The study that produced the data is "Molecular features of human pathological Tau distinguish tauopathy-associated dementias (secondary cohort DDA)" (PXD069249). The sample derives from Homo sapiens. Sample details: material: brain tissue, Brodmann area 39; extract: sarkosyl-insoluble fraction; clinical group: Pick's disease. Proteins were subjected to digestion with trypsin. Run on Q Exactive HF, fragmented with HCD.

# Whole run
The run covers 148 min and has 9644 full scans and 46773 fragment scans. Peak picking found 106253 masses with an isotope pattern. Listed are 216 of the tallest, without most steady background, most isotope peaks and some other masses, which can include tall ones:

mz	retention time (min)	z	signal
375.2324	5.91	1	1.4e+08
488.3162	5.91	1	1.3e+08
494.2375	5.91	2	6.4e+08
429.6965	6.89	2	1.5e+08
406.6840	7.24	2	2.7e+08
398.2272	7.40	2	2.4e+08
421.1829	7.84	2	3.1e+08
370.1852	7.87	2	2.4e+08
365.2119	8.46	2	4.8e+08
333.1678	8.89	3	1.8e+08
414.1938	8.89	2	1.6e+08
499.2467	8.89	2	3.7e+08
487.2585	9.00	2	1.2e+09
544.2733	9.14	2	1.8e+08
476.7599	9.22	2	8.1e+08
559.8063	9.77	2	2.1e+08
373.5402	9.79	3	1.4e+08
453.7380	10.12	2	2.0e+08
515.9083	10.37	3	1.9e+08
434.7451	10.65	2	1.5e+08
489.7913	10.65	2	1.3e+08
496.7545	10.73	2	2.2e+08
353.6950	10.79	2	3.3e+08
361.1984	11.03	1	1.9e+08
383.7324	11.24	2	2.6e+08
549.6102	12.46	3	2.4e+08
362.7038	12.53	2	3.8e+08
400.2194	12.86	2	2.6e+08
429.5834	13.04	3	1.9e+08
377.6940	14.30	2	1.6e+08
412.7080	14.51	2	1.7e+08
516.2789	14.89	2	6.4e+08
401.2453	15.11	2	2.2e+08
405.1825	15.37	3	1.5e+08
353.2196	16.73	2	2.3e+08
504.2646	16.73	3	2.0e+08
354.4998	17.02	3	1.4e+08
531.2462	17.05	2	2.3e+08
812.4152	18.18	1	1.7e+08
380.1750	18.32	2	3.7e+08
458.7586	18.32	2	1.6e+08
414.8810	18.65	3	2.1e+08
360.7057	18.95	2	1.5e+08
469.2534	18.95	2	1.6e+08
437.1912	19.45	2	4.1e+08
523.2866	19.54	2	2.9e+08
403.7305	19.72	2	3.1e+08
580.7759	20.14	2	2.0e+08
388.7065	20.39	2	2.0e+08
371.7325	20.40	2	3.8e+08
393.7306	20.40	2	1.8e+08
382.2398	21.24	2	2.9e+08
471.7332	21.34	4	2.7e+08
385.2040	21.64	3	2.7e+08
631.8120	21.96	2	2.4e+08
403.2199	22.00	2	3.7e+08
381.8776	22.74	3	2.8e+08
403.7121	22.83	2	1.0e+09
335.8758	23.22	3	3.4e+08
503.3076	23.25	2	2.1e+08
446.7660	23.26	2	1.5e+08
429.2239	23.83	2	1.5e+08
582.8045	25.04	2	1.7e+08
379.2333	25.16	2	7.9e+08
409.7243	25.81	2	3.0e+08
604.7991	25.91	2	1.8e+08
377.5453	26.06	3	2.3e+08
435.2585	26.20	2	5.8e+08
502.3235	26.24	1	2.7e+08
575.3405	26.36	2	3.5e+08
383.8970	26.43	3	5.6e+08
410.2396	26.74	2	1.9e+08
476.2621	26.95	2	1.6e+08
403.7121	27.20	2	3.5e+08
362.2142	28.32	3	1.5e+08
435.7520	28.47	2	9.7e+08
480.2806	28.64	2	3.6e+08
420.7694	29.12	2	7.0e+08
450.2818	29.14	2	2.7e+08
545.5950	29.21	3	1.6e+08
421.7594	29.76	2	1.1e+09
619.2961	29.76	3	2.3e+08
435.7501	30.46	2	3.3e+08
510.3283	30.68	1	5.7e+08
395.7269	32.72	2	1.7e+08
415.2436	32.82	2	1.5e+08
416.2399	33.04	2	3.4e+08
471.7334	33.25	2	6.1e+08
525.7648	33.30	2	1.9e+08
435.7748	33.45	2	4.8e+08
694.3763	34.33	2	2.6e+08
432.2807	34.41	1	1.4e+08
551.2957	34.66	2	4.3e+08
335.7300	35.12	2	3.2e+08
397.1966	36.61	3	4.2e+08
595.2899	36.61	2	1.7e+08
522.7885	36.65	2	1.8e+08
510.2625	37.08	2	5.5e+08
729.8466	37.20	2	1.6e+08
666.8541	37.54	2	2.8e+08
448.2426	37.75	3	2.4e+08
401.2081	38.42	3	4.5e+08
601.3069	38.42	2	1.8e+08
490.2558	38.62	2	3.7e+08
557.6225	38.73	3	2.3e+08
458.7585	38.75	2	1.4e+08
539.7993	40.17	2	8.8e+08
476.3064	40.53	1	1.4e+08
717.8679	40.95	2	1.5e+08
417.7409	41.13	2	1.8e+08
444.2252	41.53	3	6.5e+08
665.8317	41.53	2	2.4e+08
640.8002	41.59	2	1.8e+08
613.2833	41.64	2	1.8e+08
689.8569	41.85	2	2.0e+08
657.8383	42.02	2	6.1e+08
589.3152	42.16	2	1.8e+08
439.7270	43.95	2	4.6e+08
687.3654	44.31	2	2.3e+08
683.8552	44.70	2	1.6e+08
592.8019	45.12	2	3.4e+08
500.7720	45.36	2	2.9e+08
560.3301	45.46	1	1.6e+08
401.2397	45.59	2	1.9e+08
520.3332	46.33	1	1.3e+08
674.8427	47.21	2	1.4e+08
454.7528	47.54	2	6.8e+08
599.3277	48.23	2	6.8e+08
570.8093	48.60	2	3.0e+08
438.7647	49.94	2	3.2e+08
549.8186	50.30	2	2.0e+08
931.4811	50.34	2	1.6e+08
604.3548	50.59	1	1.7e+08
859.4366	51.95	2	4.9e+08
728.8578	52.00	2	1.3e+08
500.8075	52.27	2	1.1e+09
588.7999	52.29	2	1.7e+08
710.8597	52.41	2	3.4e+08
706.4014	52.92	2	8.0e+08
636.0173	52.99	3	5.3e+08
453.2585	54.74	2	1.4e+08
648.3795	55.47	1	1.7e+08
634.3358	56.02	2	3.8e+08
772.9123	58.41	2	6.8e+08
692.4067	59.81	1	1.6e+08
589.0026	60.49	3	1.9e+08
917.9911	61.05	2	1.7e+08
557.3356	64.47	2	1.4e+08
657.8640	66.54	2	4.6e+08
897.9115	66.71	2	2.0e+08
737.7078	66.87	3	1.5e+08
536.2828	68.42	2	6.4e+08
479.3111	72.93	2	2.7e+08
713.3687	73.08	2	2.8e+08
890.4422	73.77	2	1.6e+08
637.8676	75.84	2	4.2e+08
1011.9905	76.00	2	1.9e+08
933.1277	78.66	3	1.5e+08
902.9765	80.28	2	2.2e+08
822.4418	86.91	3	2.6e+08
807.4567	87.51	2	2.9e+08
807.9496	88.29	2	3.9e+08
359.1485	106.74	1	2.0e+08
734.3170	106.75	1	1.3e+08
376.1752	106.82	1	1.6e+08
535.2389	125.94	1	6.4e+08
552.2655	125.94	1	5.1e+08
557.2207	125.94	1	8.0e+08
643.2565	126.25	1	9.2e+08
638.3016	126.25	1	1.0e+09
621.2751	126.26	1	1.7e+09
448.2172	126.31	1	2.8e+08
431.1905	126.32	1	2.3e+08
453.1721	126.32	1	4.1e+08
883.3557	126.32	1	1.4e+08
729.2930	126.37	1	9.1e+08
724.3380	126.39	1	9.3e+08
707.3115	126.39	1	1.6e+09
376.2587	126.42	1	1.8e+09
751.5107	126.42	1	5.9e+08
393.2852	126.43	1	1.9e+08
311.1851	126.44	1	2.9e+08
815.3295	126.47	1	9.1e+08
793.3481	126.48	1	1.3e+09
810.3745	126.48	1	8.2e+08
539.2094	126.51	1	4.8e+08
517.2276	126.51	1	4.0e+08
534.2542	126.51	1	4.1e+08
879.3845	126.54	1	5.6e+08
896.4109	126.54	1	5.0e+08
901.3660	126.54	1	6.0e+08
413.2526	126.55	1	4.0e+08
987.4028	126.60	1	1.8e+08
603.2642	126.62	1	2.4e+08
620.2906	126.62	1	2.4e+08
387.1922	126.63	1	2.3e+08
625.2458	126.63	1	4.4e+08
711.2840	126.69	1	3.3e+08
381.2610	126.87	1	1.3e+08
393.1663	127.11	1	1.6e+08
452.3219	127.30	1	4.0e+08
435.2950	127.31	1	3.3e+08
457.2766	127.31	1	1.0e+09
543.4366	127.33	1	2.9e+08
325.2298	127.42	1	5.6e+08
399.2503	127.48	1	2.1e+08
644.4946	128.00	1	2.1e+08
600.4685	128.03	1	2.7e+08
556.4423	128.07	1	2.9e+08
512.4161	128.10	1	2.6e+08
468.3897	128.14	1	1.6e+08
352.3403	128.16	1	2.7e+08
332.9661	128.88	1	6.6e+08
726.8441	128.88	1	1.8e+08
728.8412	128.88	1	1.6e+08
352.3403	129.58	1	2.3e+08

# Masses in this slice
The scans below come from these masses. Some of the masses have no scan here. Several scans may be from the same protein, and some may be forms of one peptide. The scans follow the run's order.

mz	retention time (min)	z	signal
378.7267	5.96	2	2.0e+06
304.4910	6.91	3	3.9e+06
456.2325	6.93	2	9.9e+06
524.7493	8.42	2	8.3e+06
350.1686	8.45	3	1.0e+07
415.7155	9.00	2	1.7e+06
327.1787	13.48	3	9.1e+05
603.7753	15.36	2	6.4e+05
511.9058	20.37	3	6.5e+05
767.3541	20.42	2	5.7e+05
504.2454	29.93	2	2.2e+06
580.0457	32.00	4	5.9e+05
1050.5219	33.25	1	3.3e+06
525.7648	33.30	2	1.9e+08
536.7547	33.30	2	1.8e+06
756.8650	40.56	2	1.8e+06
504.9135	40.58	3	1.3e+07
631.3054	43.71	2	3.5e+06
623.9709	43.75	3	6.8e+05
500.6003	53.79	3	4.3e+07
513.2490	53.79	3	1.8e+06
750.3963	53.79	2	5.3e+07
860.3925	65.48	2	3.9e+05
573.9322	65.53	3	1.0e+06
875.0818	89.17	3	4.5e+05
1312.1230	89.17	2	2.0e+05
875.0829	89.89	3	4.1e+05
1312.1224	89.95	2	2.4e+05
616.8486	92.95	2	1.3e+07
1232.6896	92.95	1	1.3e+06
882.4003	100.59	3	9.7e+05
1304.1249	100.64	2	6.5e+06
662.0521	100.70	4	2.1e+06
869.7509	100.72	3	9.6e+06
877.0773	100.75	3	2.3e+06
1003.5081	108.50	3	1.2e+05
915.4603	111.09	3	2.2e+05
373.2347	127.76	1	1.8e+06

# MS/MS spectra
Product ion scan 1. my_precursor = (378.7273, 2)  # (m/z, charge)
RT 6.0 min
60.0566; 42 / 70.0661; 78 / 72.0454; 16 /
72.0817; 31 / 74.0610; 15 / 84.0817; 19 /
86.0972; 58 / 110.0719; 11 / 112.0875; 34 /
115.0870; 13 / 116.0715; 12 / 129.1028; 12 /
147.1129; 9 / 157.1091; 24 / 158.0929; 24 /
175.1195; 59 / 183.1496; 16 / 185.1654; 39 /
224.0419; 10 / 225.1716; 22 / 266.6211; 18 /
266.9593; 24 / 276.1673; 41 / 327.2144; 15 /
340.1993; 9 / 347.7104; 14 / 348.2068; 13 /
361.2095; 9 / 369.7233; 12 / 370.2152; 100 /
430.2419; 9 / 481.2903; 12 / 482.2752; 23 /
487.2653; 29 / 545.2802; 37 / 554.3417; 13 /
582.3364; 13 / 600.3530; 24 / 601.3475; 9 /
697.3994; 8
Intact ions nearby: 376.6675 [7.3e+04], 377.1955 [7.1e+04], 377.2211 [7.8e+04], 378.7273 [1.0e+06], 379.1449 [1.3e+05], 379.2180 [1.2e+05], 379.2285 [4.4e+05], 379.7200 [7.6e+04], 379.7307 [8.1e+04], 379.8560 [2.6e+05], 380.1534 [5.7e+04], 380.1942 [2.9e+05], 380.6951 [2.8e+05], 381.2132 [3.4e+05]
Peak assignments: 175.1195 (y1), 276.1673 (y2), 430.2419 (y4), 487.2653 (y5), 600.3530 (y6), 327.2144 (b3), 481.2903 (b5), 582.3364 (b6), 157.1091 (y1-18), 158.0929 (y1-17), 554.3417 (a6), 369.7233 (p-18^2), 370.2152 (p-17^2), 70.0661 (immonium P), 74.0610 (immonium T), 86.0972 (immonium L/I), 112.0875 (immonium R-17)
Peptide candidates:
#1 RLGPGTR (confident, 99%)

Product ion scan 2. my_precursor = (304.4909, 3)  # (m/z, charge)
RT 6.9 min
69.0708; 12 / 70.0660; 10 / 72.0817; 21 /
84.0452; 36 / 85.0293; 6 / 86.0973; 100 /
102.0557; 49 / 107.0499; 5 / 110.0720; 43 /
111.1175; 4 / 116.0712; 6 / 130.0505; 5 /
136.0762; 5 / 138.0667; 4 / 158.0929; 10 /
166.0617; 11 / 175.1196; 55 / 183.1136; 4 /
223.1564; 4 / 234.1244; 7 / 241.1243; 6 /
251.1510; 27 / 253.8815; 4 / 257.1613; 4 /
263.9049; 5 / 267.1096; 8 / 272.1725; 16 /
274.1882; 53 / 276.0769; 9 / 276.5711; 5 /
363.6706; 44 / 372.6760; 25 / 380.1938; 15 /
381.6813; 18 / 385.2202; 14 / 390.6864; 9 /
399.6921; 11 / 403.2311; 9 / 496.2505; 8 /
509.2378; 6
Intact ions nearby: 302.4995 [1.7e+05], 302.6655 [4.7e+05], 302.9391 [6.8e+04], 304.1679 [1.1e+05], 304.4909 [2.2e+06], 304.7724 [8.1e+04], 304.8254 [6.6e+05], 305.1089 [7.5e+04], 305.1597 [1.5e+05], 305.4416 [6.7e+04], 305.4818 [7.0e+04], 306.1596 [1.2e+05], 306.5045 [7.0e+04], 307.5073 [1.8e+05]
Peak assignments: 175.1196 (y1), 274.1882 (y2), 403.2311 (y3), 399.6921 (y6^2), 251.1510 (b2), 380.1938 (b3), 509.2378 (b4), 158.0929 (y1-17), 257.1613 (y2-17), 385.2202 (y3-18), 390.6864 (y6-18^2), 223.1564 (a2), 267.1096 (int HE), 72.0817 (immonium V), 84.0452 (immonium E-18), 86.0973 (immonium L/I), 102.0557 (immonium E), 110.0720 (immonium H)
Peptide candidates:
#1 IHEEEVR (confident, 99%)

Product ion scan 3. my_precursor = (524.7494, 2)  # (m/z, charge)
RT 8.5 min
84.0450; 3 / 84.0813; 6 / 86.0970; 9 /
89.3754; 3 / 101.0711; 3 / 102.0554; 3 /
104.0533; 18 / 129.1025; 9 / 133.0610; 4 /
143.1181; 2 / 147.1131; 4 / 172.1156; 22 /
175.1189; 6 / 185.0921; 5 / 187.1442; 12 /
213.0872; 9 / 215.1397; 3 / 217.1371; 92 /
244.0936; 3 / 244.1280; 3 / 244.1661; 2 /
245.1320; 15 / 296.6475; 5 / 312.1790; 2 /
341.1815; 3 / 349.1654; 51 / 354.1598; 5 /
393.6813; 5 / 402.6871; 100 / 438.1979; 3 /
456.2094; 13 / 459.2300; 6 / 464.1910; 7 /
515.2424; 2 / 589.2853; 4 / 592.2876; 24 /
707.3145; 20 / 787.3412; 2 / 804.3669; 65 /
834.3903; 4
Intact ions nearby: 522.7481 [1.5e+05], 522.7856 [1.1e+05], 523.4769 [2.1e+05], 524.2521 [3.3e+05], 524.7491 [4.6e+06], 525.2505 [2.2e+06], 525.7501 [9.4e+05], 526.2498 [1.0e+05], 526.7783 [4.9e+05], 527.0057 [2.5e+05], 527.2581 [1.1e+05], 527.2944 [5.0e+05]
Peak assignments: 175.1189 (y1), 349.1654 (y2), 464.1910 (y3), 592.2876 (y4), 296.6475 (y4^2), 707.3145 (y5), 354.1598 (y5^2), 804.3669 (y6), 402.6871 (y6^2), 459.2300 (y7^2), 245.1320 (b2), 787.3412 (y6-17), 393.6813 (y6-18^2), 217.1371 (a2), 185.0921 (int PD-28), 213.0872 (int PD), 244.1280 (int DK), 341.1815 (int PDK), 456.2094 (int PDKD), 84.0813 (immonium K-17), 86.0970 (immonium L/I), 104.0533 (immonium M)
Peptide candidates:
#1 MLPDKDC[+71.0371]R (confident, 99%)

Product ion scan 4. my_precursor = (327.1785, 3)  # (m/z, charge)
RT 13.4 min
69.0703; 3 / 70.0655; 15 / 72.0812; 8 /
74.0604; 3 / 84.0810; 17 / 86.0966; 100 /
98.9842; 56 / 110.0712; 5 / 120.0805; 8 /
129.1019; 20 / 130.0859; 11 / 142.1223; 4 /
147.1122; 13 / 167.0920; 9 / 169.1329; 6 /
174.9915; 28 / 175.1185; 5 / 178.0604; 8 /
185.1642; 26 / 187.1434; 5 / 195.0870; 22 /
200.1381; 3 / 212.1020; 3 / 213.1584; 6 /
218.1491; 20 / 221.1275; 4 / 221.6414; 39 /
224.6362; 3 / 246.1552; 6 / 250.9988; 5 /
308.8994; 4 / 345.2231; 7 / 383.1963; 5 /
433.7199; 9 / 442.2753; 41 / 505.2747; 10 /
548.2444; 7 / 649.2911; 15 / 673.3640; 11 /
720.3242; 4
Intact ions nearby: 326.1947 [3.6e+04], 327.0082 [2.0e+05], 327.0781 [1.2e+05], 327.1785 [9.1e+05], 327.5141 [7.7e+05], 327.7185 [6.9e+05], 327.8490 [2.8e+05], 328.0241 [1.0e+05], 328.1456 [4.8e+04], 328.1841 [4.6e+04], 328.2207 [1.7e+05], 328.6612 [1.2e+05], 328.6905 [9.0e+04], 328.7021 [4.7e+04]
Peak assignments: 147.1122 (y1), 74.0604 (y1^2), 218.1491 (y2), 167.0920 (y3^2), 383.1963 (y6^2), 433.7199 (y7^2), 129.1019 (y1-18), 130.0859 (y1-17), 200.1381 (y2-18), 187.1434 (a2), 548.2444 (int FREN[+0.9840]), 84.0810 (immonium K-17), 86.0966 (immonium L/I), 120.0805 (immonium F)
Peptide candidates:
#1 LTFREN[+0.9840]AK (probable, 95%)

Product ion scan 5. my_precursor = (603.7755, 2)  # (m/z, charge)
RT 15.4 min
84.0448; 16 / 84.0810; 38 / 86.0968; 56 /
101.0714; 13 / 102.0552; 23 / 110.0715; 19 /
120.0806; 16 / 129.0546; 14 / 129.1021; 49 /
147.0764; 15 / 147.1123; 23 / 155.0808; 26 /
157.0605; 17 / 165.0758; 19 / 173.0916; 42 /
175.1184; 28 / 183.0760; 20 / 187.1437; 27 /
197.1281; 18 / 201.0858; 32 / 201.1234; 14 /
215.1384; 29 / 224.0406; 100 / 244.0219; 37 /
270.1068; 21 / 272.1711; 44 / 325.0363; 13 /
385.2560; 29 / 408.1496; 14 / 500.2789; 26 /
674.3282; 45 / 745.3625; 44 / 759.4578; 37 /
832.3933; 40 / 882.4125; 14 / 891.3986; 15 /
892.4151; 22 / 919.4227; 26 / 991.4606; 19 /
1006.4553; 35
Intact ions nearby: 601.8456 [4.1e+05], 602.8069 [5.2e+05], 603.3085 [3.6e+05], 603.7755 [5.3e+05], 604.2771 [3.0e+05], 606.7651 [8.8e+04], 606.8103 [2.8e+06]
Peak assignments: 175.1184 (y1), 272.1711 (y2), 385.2560 (y3), 500.2789 (y4), 674.3282 (y5), 745.3625 (y6), 832.3933 (y7), 919.4227 (y8), 1006.4553 (y9), 201.0858 (b2), 183.0760 (b2-18), 270.1068 (b3-18), 102.0552 (a1), 173.0916 (a2), 84.0448 (immonium E-18), 86.0968 (immonium L/I)
Peptide candidates:
#1 EASSSAC[+71.0371]DLPR (confident, 99%)

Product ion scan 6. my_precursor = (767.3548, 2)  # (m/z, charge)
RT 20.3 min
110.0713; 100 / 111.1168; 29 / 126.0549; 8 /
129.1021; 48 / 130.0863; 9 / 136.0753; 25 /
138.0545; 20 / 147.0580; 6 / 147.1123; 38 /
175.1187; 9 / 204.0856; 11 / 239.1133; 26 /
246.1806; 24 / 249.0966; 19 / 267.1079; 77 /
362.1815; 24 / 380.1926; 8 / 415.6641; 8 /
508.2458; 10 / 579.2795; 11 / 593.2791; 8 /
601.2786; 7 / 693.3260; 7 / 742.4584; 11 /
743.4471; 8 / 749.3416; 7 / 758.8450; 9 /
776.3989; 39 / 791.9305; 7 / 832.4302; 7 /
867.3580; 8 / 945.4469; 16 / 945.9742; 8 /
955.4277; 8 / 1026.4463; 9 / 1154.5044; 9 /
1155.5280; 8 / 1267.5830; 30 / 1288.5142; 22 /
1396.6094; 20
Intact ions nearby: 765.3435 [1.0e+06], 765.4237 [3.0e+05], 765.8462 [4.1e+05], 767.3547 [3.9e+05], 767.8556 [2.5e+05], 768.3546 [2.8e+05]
Peak assignments: 147.1123 (y1), 246.1806 (y2), 955.4277 (y7), 1026.4463 (y8), 1154.5044 (y9), 1267.5830 (y10), 1396.6094 (y11), 267.1079 (b2), 380.1926 (b3), 508.2458 (b4), 579.2795 (b5), 693.3260 (b6), 867.3580 (b7), 1288.5142 (b10), 129.1021 (y1-18), 130.0863 (y1-17), 249.0966 (b2-18), 362.1815 (b3-18), 239.1133 (a2), 758.8450 (p-17^2), 110.0713 (immonium H), 136.0753 (immonium Y)
Peptide candidates:
#1 HELQANC[+71.0371]YEEVK (confident, 99%)

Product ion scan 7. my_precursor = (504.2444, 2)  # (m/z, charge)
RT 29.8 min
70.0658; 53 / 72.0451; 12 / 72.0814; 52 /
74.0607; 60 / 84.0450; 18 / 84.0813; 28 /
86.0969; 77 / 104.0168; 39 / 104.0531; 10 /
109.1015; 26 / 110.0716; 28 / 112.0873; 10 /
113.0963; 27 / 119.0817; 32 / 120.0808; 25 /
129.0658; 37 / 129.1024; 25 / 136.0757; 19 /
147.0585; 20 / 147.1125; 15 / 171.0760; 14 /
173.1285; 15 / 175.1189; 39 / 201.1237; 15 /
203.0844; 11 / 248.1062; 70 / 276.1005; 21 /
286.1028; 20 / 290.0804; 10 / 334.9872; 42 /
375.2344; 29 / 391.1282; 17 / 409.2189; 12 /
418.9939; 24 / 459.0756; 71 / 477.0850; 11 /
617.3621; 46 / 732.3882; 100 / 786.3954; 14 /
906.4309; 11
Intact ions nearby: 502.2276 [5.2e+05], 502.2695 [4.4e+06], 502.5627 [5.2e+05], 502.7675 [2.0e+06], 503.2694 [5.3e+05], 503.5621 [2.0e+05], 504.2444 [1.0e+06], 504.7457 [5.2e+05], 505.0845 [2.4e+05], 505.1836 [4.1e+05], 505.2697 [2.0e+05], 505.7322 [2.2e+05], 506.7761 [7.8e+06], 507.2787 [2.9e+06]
Peak assignments: 175.1189 (y1), 375.2344 (y3), 617.3621 (y5), 732.3882 (y6), 906.4309 (y7), 276.1005 (b2), 391.1282 (b3), 74.0607 (a1), 248.1062 (a2), 84.0450 (immonium E-18), 86.0969 (immonium L/I), 112.0873 (immonium R-17)
Peptide candidates:
#1 TC[+71.0371]DLESLR (confident, 98%)

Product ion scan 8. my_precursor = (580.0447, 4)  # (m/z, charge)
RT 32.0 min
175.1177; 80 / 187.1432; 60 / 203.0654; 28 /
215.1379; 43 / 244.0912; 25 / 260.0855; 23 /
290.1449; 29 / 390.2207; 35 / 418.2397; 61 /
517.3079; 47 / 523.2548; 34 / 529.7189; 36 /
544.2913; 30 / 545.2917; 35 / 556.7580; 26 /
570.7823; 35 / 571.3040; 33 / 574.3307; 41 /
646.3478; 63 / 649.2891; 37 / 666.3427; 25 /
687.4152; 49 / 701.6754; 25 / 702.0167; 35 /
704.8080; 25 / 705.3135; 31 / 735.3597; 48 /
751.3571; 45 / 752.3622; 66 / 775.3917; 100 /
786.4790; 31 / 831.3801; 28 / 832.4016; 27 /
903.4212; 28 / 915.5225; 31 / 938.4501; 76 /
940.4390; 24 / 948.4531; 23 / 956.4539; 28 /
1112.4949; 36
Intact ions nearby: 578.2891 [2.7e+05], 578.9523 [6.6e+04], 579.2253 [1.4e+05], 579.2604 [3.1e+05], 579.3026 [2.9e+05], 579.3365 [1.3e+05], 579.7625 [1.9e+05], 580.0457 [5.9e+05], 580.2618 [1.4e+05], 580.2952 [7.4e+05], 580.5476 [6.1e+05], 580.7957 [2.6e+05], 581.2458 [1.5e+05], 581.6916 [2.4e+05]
Peak assignments: 175.1177 (y1), 290.1449 (y2), 418.2397 (y3), 517.3079 (y4), 646.3478 (y5), 775.3917 (y6), 938.4501 (y7), 1112.4949 (y8), 556.7580 (y8^2), 649.2891 (y10^2), 701.6754 (y17^3), 735.3597 (y18^3), 215.1379 (b2), 390.2207 (b7^2), 704.8080 (y11-17^2), 187.1432 (a2), 705.3135 (y11-17^2 isotope)
Peptide candidates:
#1 LTGIKHELQANC[+71.0371]YEEVKDR (confident, 99%)

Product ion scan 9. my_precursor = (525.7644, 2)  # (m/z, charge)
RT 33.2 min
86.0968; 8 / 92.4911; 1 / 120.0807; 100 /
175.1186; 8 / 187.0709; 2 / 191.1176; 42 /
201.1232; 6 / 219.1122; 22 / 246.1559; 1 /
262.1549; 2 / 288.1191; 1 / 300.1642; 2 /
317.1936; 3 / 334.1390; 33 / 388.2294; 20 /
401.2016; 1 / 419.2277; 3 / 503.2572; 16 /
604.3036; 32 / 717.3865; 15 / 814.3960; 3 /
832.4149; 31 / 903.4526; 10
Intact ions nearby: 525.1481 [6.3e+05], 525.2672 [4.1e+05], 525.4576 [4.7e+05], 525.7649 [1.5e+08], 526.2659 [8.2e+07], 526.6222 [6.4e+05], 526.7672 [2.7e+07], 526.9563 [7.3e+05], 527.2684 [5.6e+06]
Peak assignments: 175.1186 (y1), 246.1559 (y2), 317.1936 (y3), 388.2294 (y4), 503.2572 (y5), 604.3036 (y6), 717.3865 (y7), 832.4149 (y8), 903.4526 (y9), 219.1122 (b2), 334.1390 (b3), 300.1642 (y3-17), 814.3960 (y8-18), 191.1176 (a2), 187.0709 (int AD), 288.1191 (int TDA), 401.2016 (int ADLT), 86.0968 (immonium L/I), 120.0807 (immonium F)
Peptide candidates:
#1 FADLTDAAAR (confident, 99%)

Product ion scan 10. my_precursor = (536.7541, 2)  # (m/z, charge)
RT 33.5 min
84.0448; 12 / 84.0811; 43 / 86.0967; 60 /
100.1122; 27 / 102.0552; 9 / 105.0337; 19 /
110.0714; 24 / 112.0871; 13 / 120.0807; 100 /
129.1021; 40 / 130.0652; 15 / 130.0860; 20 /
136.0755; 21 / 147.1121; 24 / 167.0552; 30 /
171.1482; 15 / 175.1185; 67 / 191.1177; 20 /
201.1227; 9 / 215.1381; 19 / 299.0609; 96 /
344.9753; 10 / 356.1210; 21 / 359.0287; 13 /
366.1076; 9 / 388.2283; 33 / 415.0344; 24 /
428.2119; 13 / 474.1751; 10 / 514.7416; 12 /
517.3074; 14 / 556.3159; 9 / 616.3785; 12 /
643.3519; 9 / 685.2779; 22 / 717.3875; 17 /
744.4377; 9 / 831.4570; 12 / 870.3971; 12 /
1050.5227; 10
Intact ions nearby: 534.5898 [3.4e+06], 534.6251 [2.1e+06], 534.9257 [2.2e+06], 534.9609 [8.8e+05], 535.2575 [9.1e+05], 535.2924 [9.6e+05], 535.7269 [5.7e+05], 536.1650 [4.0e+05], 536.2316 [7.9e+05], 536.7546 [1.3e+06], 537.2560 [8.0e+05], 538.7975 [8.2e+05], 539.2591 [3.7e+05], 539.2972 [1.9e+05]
Peak assignments: no assignments
Peptide candidates: unknown

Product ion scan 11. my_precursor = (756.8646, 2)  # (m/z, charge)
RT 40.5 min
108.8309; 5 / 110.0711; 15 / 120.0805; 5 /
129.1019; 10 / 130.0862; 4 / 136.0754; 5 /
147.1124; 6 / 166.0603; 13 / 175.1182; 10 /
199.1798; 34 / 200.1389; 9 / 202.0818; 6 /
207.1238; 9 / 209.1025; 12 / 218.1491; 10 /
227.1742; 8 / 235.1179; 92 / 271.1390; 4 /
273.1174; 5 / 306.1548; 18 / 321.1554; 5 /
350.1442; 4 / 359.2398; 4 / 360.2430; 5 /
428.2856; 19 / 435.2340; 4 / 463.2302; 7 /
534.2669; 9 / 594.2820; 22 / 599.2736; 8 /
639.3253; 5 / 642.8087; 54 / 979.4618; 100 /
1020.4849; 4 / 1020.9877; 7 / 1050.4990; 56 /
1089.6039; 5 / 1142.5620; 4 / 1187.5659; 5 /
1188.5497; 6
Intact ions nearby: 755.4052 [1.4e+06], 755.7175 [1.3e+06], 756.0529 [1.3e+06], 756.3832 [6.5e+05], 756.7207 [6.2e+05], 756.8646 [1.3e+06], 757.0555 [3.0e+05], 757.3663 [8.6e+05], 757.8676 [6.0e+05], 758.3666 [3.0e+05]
Peak assignments: 175.1182 (y1), 639.3253 (y5), 979.4618 (y8), 1050.4990 (y9), 1187.5659 (y10), 594.2820 (y10^2), 642.8087 (y11^2), 463.2302 (b4), 534.2669 (b5), 435.2340 (a4), 207.1238 (int PH-28), 209.1025 (int HA), 235.1179 (int PH), 306.1548 (int PHA), 350.1442 (int DPH), 110.0711 (immonium H), 136.0754 (immonium Y)
Peptide candidates:
#1 IDPHAPNEMLYGR (confident, 99%)

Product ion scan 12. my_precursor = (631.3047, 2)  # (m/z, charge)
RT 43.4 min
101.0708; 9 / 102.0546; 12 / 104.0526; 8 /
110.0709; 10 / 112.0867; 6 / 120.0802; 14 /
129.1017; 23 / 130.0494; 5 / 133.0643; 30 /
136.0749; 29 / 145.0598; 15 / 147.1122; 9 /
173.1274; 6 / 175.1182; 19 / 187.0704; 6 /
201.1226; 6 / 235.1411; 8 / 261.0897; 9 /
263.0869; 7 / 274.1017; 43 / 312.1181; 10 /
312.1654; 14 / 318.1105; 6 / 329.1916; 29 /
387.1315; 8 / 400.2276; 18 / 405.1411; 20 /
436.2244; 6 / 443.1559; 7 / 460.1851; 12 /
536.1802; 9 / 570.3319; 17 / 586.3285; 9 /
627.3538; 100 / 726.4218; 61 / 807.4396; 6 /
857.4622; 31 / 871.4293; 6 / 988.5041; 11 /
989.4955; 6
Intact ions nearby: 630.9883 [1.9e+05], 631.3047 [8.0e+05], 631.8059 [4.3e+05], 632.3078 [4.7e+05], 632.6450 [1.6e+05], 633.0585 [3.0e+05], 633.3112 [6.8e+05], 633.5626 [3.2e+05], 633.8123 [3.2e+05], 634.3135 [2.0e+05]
Peak assignments: 175.1182 (y1), 329.1916 (y3), 400.2276 (y4), 570.3319 (y6), 627.3538 (y7), 726.4218 (y8), 857.4622 (y9), 988.5041 (y10), 145.0598 (b2), 274.1017 (b3), 405.1411 (b4), 536.1802 (b5), 312.1654 (y3-17), 387.1315 (b4-18), 187.0704 (int GE), 261.0897 (int EM), 263.0869 (int MM), 318.1105 (int GEM), 102.0546 (immonium E), 104.0526 (immonium M), 112.0867 (immonium R-17)
Peptide candidates:
#1 SGEMMVGGLAPGR (confident, 99%)

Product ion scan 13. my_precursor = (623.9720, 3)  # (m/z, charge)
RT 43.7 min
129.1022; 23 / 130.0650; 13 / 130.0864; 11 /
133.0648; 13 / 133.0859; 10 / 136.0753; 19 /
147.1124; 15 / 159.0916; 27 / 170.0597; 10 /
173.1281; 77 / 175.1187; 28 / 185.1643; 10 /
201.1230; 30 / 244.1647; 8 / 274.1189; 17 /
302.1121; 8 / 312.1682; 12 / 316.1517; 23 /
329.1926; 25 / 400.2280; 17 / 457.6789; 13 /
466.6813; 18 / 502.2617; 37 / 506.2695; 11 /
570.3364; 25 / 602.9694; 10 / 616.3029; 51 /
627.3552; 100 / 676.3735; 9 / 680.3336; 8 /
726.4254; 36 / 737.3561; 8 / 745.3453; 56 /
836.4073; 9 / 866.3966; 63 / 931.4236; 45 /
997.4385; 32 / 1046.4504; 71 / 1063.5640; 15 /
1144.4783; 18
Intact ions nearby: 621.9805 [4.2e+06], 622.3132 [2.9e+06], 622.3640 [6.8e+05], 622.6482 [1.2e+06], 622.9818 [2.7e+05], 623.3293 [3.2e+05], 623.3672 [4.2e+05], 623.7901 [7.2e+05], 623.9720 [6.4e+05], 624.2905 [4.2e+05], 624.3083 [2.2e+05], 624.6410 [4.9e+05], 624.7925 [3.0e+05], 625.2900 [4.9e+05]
Against scan 12, the neutral mass is about 608.30 Da heavier. Recurring here: that scan's y1, y3, y4, y6, y7 and y8. Moved by the same mass: that scan's b5 to 1144.4783 (b10 here).
Peak assignments: 175.1187 (y1), 329.1926 (y3), 400.2280 (y4), 570.3364 (y6), 627.3552 (y7), 726.4254 (y8), 506.2695 (b4), 680.3336 (b6), 737.3561 (b7), 866.3966 (b8), 997.4385 (b9), 1144.4783 (b10), 312.1682 (y3-17), 136.0753 (immonium Y)
Peptide candidates:
#1 RSYVSSGEMM[+15.9949]VGGLAPGR (probable, 95%)
Further peaks fit a co-eluting peptide: SLDWENPTER (2+), giving 201.1230 (b2), 316.1517 (b3), 502.2617 (y4), 616.3029 (y5), 745.3453 (y6), 931.4236 (y7), 1046.4504 (y8)

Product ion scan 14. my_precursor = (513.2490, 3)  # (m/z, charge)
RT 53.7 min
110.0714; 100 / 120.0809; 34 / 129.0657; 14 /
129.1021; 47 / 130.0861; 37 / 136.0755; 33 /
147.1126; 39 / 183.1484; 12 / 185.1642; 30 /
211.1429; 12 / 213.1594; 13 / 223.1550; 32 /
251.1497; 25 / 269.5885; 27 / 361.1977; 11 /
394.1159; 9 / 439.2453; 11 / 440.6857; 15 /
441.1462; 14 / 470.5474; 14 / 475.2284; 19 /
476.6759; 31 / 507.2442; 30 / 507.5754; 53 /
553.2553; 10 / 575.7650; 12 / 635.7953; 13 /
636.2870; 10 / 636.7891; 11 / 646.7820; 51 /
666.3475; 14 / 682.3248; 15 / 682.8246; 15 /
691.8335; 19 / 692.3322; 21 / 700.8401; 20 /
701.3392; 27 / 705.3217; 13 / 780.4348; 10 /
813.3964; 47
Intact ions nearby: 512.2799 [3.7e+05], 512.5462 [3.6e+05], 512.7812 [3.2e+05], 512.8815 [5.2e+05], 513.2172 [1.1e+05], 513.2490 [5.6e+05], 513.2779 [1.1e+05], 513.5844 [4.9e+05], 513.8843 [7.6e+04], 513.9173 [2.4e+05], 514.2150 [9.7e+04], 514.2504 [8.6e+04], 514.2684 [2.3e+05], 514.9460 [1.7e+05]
Peak assignments: 147.1126 (y1), 700.8401 (y11^2), 251.1497 (b2), 476.6759 (b7^2), 646.7820 (b10^2), 129.1021 (y1-18), 130.0861 (y1-17), 691.8335 (y11-18^2), 692.3322 (y11-17^2), 361.1977 (b3-18), 223.1550 (a2), 507.2442 (p-18^3), 507.5754 (p-17^3), 110.0714 (immonium H), 136.0755 (immonium Y), 701.3392 (y11^2 isotope)
Peptide candidates:
#1 HLQEYQDLLNVK + a calcium ion in place of two protons (+37.947 Da) (site open) (possible, 40%)

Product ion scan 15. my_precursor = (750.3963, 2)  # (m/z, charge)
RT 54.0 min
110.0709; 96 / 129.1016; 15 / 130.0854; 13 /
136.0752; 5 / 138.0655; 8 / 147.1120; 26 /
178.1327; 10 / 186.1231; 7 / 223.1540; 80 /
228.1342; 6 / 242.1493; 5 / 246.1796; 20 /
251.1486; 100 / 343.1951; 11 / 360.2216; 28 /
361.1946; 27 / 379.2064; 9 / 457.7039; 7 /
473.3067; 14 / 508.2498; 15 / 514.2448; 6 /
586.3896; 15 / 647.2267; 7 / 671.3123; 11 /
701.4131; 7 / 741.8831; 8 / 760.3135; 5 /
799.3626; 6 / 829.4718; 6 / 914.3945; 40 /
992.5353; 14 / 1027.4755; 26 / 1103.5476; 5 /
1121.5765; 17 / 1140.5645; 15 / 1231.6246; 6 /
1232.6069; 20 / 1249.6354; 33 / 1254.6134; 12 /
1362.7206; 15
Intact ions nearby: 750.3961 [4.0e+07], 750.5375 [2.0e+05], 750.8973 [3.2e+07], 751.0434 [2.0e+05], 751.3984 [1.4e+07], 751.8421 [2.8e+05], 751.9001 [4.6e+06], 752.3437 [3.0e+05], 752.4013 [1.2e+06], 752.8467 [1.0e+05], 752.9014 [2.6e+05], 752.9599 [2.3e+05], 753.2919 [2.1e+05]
Peak assignments: 147.1120 (y1), 246.1796 (y2), 360.2216 (y3), 473.3067 (y4), 586.3896 (y5), 701.4131 (y6), 829.4718 (y7), 992.5353 (y8), 1121.5765 (y9), 1249.6354 (y10), 1362.7206 (y11), 251.1486 (b2), 379.2064 (b3), 508.2498 (b4), 671.3123 (b5), 799.3626 (b6), 914.3945 (b7), 457.7039 (b7^2), 1027.4755 (b8), 514.2448 (b8^2), 1140.5645 (b9), 1254.6134 (b10), 129.1016 (y1-18), 130.0854 (y1-17), 343.1951 (y3-17), 1231.6246 (y10-18), 1232.6069 (y10-17), 361.1946 (b3-18), 223.1540 (a2), 741.8831 (p-17^2), 228.1342 (int LN), 242.1493 (int LQ), 110.0709 (immonium H), 136.0752 (immonium Y)
Peptide candidates:
#1 HLQEYQDLLNVK (confident, 99%)

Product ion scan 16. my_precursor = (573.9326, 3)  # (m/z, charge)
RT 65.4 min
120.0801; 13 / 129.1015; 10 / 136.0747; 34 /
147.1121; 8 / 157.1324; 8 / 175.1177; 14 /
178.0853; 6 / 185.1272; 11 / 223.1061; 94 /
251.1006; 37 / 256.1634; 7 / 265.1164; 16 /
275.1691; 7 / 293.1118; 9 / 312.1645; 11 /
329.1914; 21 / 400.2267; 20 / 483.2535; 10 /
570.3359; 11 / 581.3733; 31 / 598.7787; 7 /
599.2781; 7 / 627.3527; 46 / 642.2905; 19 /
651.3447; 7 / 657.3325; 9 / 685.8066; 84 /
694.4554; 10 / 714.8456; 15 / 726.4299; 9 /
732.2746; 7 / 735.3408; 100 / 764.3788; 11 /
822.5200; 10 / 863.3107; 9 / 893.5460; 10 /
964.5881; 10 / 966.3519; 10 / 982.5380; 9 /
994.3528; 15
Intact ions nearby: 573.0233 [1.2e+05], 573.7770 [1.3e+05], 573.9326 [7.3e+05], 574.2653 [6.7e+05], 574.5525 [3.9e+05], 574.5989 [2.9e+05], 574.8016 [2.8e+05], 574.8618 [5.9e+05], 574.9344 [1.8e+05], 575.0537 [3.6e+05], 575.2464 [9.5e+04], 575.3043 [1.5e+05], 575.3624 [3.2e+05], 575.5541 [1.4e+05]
Compared with scan 12, the neutral mass is about 458.18 Da heavier. Shared peaks include that scan's y1, y3, y4, y6 and y7. Shifted by that mass: scan 12's b3 to 732.2746 (b7 here), b4 to 863.3107 (b8 here), b5 to 994.3528 (b9 here).
Peak assignments: 175.1177 (y1), 329.1914 (y3), 400.2267 (y4), 570.3359 (y6), 627.3527 (y7), 598.7787 (y12^2), 642.2905 (y13^2), 685.8066 (y14^2), 735.3408 (y15^2), 251.1006 (b2), 732.2746 (b7), 863.3107 (b8), 994.3528 (b9), 312.1645 (y3-17), 223.1061 (a2), 157.1324 (int LA-28), 185.1272 (int LA), 136.0747 (immonium Y), 599.2781 (y12^2 isotope)
Peptide candidates:
#1 SYVSSGEMMVGGLAPGR + a sodium ion in place of a proton (+21.982 Da) (site open) (probable, 90%)

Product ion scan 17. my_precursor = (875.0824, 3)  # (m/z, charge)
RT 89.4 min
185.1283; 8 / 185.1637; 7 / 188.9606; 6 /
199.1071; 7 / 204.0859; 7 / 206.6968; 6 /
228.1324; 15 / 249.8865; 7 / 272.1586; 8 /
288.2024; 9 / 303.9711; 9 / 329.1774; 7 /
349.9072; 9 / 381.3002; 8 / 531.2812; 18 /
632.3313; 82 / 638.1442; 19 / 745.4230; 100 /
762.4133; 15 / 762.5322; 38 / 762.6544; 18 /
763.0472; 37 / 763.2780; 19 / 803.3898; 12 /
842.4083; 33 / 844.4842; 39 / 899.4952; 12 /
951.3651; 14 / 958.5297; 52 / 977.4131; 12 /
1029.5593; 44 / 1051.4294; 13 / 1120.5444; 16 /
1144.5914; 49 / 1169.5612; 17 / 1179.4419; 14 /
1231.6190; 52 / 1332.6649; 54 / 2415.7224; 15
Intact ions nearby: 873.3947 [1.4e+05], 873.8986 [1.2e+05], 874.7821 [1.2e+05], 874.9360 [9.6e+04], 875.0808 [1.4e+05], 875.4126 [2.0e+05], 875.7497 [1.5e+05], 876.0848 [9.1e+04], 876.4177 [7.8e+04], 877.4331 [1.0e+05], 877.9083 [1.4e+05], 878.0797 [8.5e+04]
Peak assignments: 288.2024 (y2), 531.2812 (y4), 632.3313 (y5), 745.4230 (y6), 844.4842 (y7), 958.5297 (y8), 1029.5593 (y9), 1144.5914 (y10), 1231.6190 (y11), 1332.6649 (y12), 228.1324 (b2), 951.3651 (b8), 329.1774 (a3), 272.1586 (int GIT)
Peptide candidates:
#1 LNEDM[+15.9949]AC[+71.0371]SVAGITSDANVLTNELR (confident, 99%)

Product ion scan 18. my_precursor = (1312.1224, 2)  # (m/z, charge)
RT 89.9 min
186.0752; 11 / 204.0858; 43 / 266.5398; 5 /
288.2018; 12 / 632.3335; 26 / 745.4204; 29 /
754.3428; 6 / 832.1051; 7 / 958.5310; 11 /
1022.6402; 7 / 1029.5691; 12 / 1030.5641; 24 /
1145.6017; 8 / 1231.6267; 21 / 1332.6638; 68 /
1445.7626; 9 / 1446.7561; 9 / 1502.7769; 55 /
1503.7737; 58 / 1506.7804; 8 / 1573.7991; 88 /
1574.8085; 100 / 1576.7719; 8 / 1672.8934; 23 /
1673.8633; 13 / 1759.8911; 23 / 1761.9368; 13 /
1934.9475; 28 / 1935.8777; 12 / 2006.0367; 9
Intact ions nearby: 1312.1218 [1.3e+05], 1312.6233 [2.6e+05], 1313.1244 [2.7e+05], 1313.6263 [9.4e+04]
Same neutral mass as scan 17, at another charge and at about the same time. The peaks in common include that scan's y2, y5, y6, y8, y9, y11 and y12.
Peak assignments: 288.2018 (y2), 632.3335 (y5), 745.4204 (y6), 958.5310 (y8), 1029.5691 (y9), 1231.6267 (y11), 1332.6638 (y12), 1445.7626 (y13), 1502.7769 (y14), 1573.7991 (y15), 1672.8934 (y16), 1759.8911 (y17), 1446.7561 (y13 isotope), 1503.7737 (y14 isotope), 1574.8085 (y15 isotope)
Peptide candidates:
#1 LNEDM[+15.9949]AC[+71.0371]SVAGITSDANVLTNELR (confident, 99%)

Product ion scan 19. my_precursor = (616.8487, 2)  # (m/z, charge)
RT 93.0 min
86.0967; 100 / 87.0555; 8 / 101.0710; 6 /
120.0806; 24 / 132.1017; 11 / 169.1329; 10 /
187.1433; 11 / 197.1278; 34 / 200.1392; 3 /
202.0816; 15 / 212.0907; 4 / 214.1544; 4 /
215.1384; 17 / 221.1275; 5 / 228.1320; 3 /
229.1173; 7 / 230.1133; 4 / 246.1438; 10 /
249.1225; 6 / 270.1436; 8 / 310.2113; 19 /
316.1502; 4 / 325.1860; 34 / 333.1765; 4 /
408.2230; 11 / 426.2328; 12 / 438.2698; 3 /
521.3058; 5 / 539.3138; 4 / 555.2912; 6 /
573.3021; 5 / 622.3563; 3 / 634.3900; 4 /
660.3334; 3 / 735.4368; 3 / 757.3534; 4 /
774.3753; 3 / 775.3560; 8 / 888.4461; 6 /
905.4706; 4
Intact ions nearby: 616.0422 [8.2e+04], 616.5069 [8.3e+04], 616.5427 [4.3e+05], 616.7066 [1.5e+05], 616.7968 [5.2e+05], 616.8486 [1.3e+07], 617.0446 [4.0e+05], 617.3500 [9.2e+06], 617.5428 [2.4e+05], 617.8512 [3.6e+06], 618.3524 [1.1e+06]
Peak assignments: 132.1017 (y1), 246.1438 (y2), 333.1765 (y3), 905.4706 (y8), 215.1384 (b2), 228.1320 (y2-18), 229.1173 (y2-17), 316.1502 (y3-17), 888.4461 (y8-17), 197.1278 (b2-18), 310.2113 (b3-18), 634.3900 (b6-18), 735.4368 (b7-18), 187.1433 (a2), 202.0816 (int SN), 221.1275 (int TF-28), 230.1133 (int QT), 249.1225 (int TF), 325.1860 (int PVQ), 426.2328 (int PVQT), 438.2698 (int IPVQ), 573.3021 (int PVQTF), 660.3334 (int PVQTFS), 86.0967 (immonium L/I), 87.0555 (immonium N), 101.0710 (immonium Q), 120.0806 (immonium F)
Peptide candidates:
#1 ITIPVQTFSNL (confident, 99%)

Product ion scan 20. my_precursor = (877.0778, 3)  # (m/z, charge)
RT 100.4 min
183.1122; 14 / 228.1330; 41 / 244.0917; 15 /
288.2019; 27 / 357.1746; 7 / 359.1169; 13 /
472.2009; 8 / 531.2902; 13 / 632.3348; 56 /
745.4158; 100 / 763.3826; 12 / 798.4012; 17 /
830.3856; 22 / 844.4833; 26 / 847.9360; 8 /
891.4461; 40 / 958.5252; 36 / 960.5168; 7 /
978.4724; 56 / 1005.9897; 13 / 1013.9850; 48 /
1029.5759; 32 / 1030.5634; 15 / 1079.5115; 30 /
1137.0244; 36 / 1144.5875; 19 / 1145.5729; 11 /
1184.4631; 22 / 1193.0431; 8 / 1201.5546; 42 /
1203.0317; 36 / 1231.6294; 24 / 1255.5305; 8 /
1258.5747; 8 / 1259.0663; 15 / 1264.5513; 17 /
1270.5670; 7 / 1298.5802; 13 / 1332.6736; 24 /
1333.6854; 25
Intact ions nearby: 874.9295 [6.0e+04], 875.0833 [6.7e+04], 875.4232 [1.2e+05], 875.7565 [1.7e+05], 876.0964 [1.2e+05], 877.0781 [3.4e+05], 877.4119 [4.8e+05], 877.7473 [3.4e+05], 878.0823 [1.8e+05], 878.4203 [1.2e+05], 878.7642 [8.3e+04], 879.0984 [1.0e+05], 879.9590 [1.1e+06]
Peak assignments: no assignments
Peptide candidates: unassigned

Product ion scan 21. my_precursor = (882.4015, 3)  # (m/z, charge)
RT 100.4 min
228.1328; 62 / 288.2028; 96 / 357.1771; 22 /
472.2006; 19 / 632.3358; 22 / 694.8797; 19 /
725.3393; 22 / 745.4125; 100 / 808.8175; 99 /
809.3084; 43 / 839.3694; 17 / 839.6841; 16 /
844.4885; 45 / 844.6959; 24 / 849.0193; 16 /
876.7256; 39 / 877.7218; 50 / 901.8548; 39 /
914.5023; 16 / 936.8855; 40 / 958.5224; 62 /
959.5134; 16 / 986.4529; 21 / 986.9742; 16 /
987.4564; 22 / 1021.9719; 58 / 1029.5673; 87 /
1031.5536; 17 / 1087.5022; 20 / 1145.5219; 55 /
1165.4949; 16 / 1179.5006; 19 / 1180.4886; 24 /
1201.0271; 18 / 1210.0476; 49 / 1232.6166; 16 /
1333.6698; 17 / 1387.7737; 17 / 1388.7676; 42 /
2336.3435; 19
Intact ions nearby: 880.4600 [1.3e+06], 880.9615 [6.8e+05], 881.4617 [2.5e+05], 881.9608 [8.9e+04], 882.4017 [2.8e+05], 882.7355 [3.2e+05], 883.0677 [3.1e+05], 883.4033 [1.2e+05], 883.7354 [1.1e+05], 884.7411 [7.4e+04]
Peak assignments: 288.2028 (y2), 632.3358 (y5), 745.4125 (y6), 844.4885 (y7), 958.5224 (y8), 1029.5673 (y9), 986.4529 (y18^2), 1021.9719 (y19^2), 1087.5022 (y20^2), 228.1328 (b2), 357.1771 (b3), 472.2006 (b4), 1165.4949 (y10-17), 1201.0271 (y22-17^2), 876.7256 (p-17^3)
Peptide candidates:
#1 LNEDMAC[+71.0371]SVAGITSDANVLTNELR plus a calcium ion in place of two protons (+37.947 Da), site not determined (possible, 40%)

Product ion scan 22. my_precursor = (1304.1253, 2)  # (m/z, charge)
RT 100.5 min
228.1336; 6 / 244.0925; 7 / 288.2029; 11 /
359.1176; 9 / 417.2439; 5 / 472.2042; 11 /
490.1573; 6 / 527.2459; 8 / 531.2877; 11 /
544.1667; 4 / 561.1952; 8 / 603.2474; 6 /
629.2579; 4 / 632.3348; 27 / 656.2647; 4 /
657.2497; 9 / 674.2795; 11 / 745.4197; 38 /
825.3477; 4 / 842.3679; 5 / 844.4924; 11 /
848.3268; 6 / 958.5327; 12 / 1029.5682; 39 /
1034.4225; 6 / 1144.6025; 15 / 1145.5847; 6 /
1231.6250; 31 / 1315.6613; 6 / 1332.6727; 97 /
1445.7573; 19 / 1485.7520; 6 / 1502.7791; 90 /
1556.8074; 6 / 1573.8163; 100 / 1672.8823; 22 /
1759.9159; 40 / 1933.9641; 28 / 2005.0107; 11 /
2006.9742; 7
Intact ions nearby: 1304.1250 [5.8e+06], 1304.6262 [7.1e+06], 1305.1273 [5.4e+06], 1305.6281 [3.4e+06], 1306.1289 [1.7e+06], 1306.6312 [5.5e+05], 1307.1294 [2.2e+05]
Against scan 17, the neutral mass is about 15.99 Da lighter. The peaks in common include scan 17's y5, y6, y7, y8, y9, y10, y11 and y12.
Peak assignments: 288.2029 (y2), 417.2439 (y3), 531.2877 (y4), 632.3348 (y5), 745.4197 (y6), 844.4924 (y7), 958.5327 (y8), 1029.5682 (y9), 1144.6025 (y10), 1231.6250 (y11), 1332.6727 (y12), 1445.7573 (y13), 1502.7791 (y14), 1573.8163 (y15), 1672.8823 (y16), 1759.9159 (y17), 1933.9641 (y18), 2005.0107 (y19), 228.1336 (b2), 472.2042 (b4), 603.2474 (b5), 674.2795 (b6), 848.3268 (b7), 1034.4225 (b9), 1485.7520 (y14-17), 656.2647 (b6-18), 657.2497 (b6-17), 244.0925 (int NE), 359.1176 (int NED), 490.1573 (int NEDM)
Peptide candidates:
#1 LNEDMAC[+71.0371]SVAGITSDANVLTNELR (confident, 99%)

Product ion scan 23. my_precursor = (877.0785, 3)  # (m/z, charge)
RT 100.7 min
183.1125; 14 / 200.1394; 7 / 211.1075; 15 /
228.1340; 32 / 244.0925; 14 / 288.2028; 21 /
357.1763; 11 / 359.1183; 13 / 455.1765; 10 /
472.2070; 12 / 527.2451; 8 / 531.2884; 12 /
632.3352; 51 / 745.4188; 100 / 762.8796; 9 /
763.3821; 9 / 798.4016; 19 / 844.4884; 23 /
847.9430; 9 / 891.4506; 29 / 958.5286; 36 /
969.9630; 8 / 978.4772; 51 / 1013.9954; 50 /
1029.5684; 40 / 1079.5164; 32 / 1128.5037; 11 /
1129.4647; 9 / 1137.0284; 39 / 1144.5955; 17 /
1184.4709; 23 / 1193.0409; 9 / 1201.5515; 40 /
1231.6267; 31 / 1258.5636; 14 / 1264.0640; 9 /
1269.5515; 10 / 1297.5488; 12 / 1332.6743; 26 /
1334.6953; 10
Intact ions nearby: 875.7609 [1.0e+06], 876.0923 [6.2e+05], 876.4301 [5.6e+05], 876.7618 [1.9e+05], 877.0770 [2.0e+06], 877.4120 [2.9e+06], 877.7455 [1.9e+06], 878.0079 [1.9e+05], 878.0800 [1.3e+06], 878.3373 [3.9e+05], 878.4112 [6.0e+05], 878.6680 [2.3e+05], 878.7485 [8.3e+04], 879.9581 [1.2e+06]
Peak assignments: no assignments
Peptide candidates: unknown

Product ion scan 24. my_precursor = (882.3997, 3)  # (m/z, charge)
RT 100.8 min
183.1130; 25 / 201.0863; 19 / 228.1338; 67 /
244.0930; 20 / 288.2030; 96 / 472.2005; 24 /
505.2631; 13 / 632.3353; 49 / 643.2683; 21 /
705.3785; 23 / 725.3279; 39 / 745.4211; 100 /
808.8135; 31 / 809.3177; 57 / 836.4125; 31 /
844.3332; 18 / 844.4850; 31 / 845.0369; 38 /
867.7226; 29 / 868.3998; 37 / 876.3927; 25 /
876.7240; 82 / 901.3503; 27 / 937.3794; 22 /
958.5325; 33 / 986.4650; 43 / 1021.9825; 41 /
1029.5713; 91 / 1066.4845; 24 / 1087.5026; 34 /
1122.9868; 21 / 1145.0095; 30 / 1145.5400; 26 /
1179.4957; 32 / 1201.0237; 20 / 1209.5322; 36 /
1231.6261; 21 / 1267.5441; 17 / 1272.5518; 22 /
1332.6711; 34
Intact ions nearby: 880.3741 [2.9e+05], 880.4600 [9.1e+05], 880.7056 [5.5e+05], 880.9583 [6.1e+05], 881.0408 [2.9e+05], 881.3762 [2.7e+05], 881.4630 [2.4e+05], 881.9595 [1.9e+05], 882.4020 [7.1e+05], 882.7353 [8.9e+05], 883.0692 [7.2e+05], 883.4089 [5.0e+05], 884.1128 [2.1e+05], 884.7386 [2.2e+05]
Peak assignments: no assignments
Peptide candidates: not identified

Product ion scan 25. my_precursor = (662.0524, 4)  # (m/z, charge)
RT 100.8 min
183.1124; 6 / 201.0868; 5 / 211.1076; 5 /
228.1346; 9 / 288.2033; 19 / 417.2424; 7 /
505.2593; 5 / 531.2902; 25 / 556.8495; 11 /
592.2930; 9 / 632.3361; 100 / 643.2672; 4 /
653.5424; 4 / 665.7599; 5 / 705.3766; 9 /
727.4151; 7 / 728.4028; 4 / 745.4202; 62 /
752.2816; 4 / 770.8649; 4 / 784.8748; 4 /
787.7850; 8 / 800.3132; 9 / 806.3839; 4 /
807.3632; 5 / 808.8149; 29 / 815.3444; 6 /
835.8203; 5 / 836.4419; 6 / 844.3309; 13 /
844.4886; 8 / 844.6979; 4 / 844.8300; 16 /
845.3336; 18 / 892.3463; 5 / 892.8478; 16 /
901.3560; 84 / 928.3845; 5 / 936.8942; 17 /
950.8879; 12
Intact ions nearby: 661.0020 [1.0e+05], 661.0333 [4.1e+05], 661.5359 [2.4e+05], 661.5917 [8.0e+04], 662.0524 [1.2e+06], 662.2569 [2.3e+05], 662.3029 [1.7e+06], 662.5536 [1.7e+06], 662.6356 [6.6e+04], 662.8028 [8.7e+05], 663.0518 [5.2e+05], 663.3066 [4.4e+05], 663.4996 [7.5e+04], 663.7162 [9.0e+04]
Peak assignments: 288.2033 (y2), 417.2424 (y3), 531.2902 (y4), 632.3361 (y5), 745.4202 (y6), 844.4886 (y7), 770.8649 (y14^2), 806.3839 (y15^2), 228.1346 (b2), 727.4151 (y6-18), 211.1076 (b2-17)
Peptide candidates:
#1 LNEDMAC[+71.0371]SVAGITSDANVLTNELR with a calcium ion in place of two protons (+37.947 Da); the site is not settled (possible, 40%)

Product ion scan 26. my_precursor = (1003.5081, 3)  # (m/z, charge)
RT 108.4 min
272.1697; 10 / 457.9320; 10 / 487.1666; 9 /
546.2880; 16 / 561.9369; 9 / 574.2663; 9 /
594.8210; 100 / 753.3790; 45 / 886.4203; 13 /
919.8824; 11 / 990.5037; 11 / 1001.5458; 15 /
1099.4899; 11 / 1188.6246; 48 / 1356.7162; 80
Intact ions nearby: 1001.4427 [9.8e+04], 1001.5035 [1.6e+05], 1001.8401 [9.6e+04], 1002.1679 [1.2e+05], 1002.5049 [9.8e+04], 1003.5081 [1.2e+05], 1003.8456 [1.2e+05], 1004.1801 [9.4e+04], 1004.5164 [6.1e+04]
Peak assignments: 272.1697 (y2), 753.3790 (y7), 546.2880 (y10^2), 1188.6246 (y11), 594.8210 (y11^2), 1356.7162 (y13), 886.4203 (b9)
Peptide candidates:
#1 PSLDFPASAFGFSSLQPAPPQLPSPAEPR (unlikely, 35%)

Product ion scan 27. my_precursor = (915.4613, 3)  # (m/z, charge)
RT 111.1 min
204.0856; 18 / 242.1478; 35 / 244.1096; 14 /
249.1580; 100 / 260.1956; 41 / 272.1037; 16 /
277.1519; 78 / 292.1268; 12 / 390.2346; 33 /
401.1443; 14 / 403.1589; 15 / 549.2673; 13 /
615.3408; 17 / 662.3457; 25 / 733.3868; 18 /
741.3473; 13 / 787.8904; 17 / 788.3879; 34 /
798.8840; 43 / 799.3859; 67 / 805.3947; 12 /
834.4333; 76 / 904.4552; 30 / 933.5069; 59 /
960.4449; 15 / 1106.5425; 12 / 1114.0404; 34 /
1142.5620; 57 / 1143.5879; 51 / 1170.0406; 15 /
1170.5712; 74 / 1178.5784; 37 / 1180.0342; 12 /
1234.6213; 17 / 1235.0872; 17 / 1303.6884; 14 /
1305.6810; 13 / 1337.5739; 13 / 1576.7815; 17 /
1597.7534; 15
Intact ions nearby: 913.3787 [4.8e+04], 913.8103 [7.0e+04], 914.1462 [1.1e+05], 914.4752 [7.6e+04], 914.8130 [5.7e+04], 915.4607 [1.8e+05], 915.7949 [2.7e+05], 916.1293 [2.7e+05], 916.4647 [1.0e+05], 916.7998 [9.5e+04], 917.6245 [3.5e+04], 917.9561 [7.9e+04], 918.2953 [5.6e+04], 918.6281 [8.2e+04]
Peak assignments: 260.1956 (y2), 549.2673 (y4), 662.3457 (y5), 733.3868 (y6), 834.4333 (y7), 933.5069 (y8), 1303.6884 (y11), 787.8904 (y13^2), 1114.0404 (y18^2), 1234.6213 (y20^2), 277.1519 (b2), 390.2346 (b3), 960.4449 (b7), 1170.5712 (b9), 249.1580 (a2), 242.1478 (int LQ), 244.1096 (int PC[+71.0371]-28), 272.1037 (int PC[+71.0371]), 292.1268 (int QY), 401.1443 (int PC[+71.0371]E)
Peptide candidates:
#1 YLLQYQEPIPC[+71.0371]EQLVTALC[+71.0371]DIK with a sodium ion in place of a proton (+21.982 Da); the site is not settled (probable, 90%)

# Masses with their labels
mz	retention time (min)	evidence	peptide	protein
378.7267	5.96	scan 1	RLGPGTR	GFAP (or a close relative)
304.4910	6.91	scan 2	IHEEEVR	GFAP
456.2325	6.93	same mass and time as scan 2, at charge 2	IHEEEVR	GFAP
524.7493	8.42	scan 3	MLPDKDC[+71.0371]R	CFL1
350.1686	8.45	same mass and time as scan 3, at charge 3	MLPDKDC[+71.0371]R	CFL1
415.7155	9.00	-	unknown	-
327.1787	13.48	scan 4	LTFREN[+0.9840]AK	MAPT
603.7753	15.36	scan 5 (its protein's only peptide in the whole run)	EASSSAC[+71.0371]DLPR	ADO (rests on one peptide)
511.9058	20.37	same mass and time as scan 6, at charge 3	HELQANC[+71.0371]YEEVK	CFL1
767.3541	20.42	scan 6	HELQANC[+71.0371]YEEVK	CFL1
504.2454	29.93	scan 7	TC[+71.0371]DLESLR	GFAP
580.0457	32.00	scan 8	LTGIKHELQANC[+71.0371]YEEVKDR	CFL1
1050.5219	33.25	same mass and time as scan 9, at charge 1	FADLTDAAAR	GFAP
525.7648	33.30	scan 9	FADLTDAAAR	GFAP
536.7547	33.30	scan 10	unknown	-
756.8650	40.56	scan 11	IDPHAPNEMLYGR	LANCL1
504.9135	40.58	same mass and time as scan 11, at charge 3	IDPHAPNEMLYGR	LANCL1
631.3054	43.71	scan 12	SGEMMVGGLAPGR	GFAP
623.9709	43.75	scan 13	RSYVSSGEMM[+15.9949]VGGLAPGR	GFAP
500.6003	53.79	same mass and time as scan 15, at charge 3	HLQEYQDLLNVK	GFAP
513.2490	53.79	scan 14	HLQEYQDLLNVK and a calcium ion in place of two protons (+37.947 Da), position not fixed by the fragments (only a guess)	GFAP, if the peptide is right
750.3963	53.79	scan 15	HLQEYQDLLNVK	GFAP
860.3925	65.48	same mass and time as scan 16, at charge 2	SYVSSGEMMVGGLAPGR with a sodium ion in place of a proton (+21.982 Da) (unlocalised)	GFAP
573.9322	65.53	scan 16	SYVSSGEMMVGGLAPGR, carrying a sodium ion in place of a proton (+21.982 Da) at an undetermined site	GFAP
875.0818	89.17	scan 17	LNEDM[+15.9949]AC[+71.0371]SVAGITSDANVLTNELR	PSMA4
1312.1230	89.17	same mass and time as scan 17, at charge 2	LNEDM[+15.9949]AC[+71.0371]SVAGITSDANVLTNELR	PSMA4
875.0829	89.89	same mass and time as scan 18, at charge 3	LNEDM[+15.9949]AC[+71.0371]SVAGITSDANVLTNELR	PSMA4
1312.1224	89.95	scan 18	LNEDM[+15.9949]AC[+71.0371]SVAGITSDANVLTNELR	PSMA4
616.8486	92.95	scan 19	ITIPVQTFSNL	GFAP
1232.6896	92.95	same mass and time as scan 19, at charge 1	ITIPVQTFSNL	GFAP
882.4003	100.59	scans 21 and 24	LNEDMAC[+71.0371]SVAGITSDANVLTNELR with a calcium ion in place of two protons (+37.947 Da) (unlocalised) (only a guess)	PSMA4, if the peptide is right
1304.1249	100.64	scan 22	LNEDMAC[+71.0371]SVAGITSDANVLTNELR	PSMA4
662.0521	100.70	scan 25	LNEDMAC[+71.0371]SVAGITSDANVLTNELR with a calcium ion in place of two protons (+37.947 Da) (unlocalised) (only a guess)	PSMA4, if the peptide is right
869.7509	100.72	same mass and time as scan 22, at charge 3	LNEDMAC[+71.0371]SVAGITSDANVLTNELR	PSMA4
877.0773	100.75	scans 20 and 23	unknown	-
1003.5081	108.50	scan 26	PSLDFPASAFGFSSLQPAPPQLPSPAEPR (only a guess)	-
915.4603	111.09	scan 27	YLLQYQEPIPC[+71.0371]EQLVTALC[+71.0371]DIK plus a sodium ion in place of a proton (+21.982 Da), site not determined	PSMA4
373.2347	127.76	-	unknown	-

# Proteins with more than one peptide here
- Scans 1, 2, 7, 9, 12, 13, 15, 16 and 19: 9 peptides of Glial fibrillary acidic protein (GFAP, P14136). These scans cover residues 12-36, 203-209, 261-270, 293-300, 345-356 and 377-387 of its 432 residues. 1 of the peptides could also come from a close relative. Scan 14 may belong here too.
- Scans 3, 6 and 8: 3 peptides of Cofilin-1 (CFL1, P23528). These scans cover residues 74-81 and 128-146 of its 166 residues.
- Scans 17, 18, 22 and 27: 2 peptides of Proteasome subunit alpha type-4 (PSMA4, P25789). These scans cover residues 68-91 and 97-118 of its 261 residues. Scans 21 and 25 may belong here too.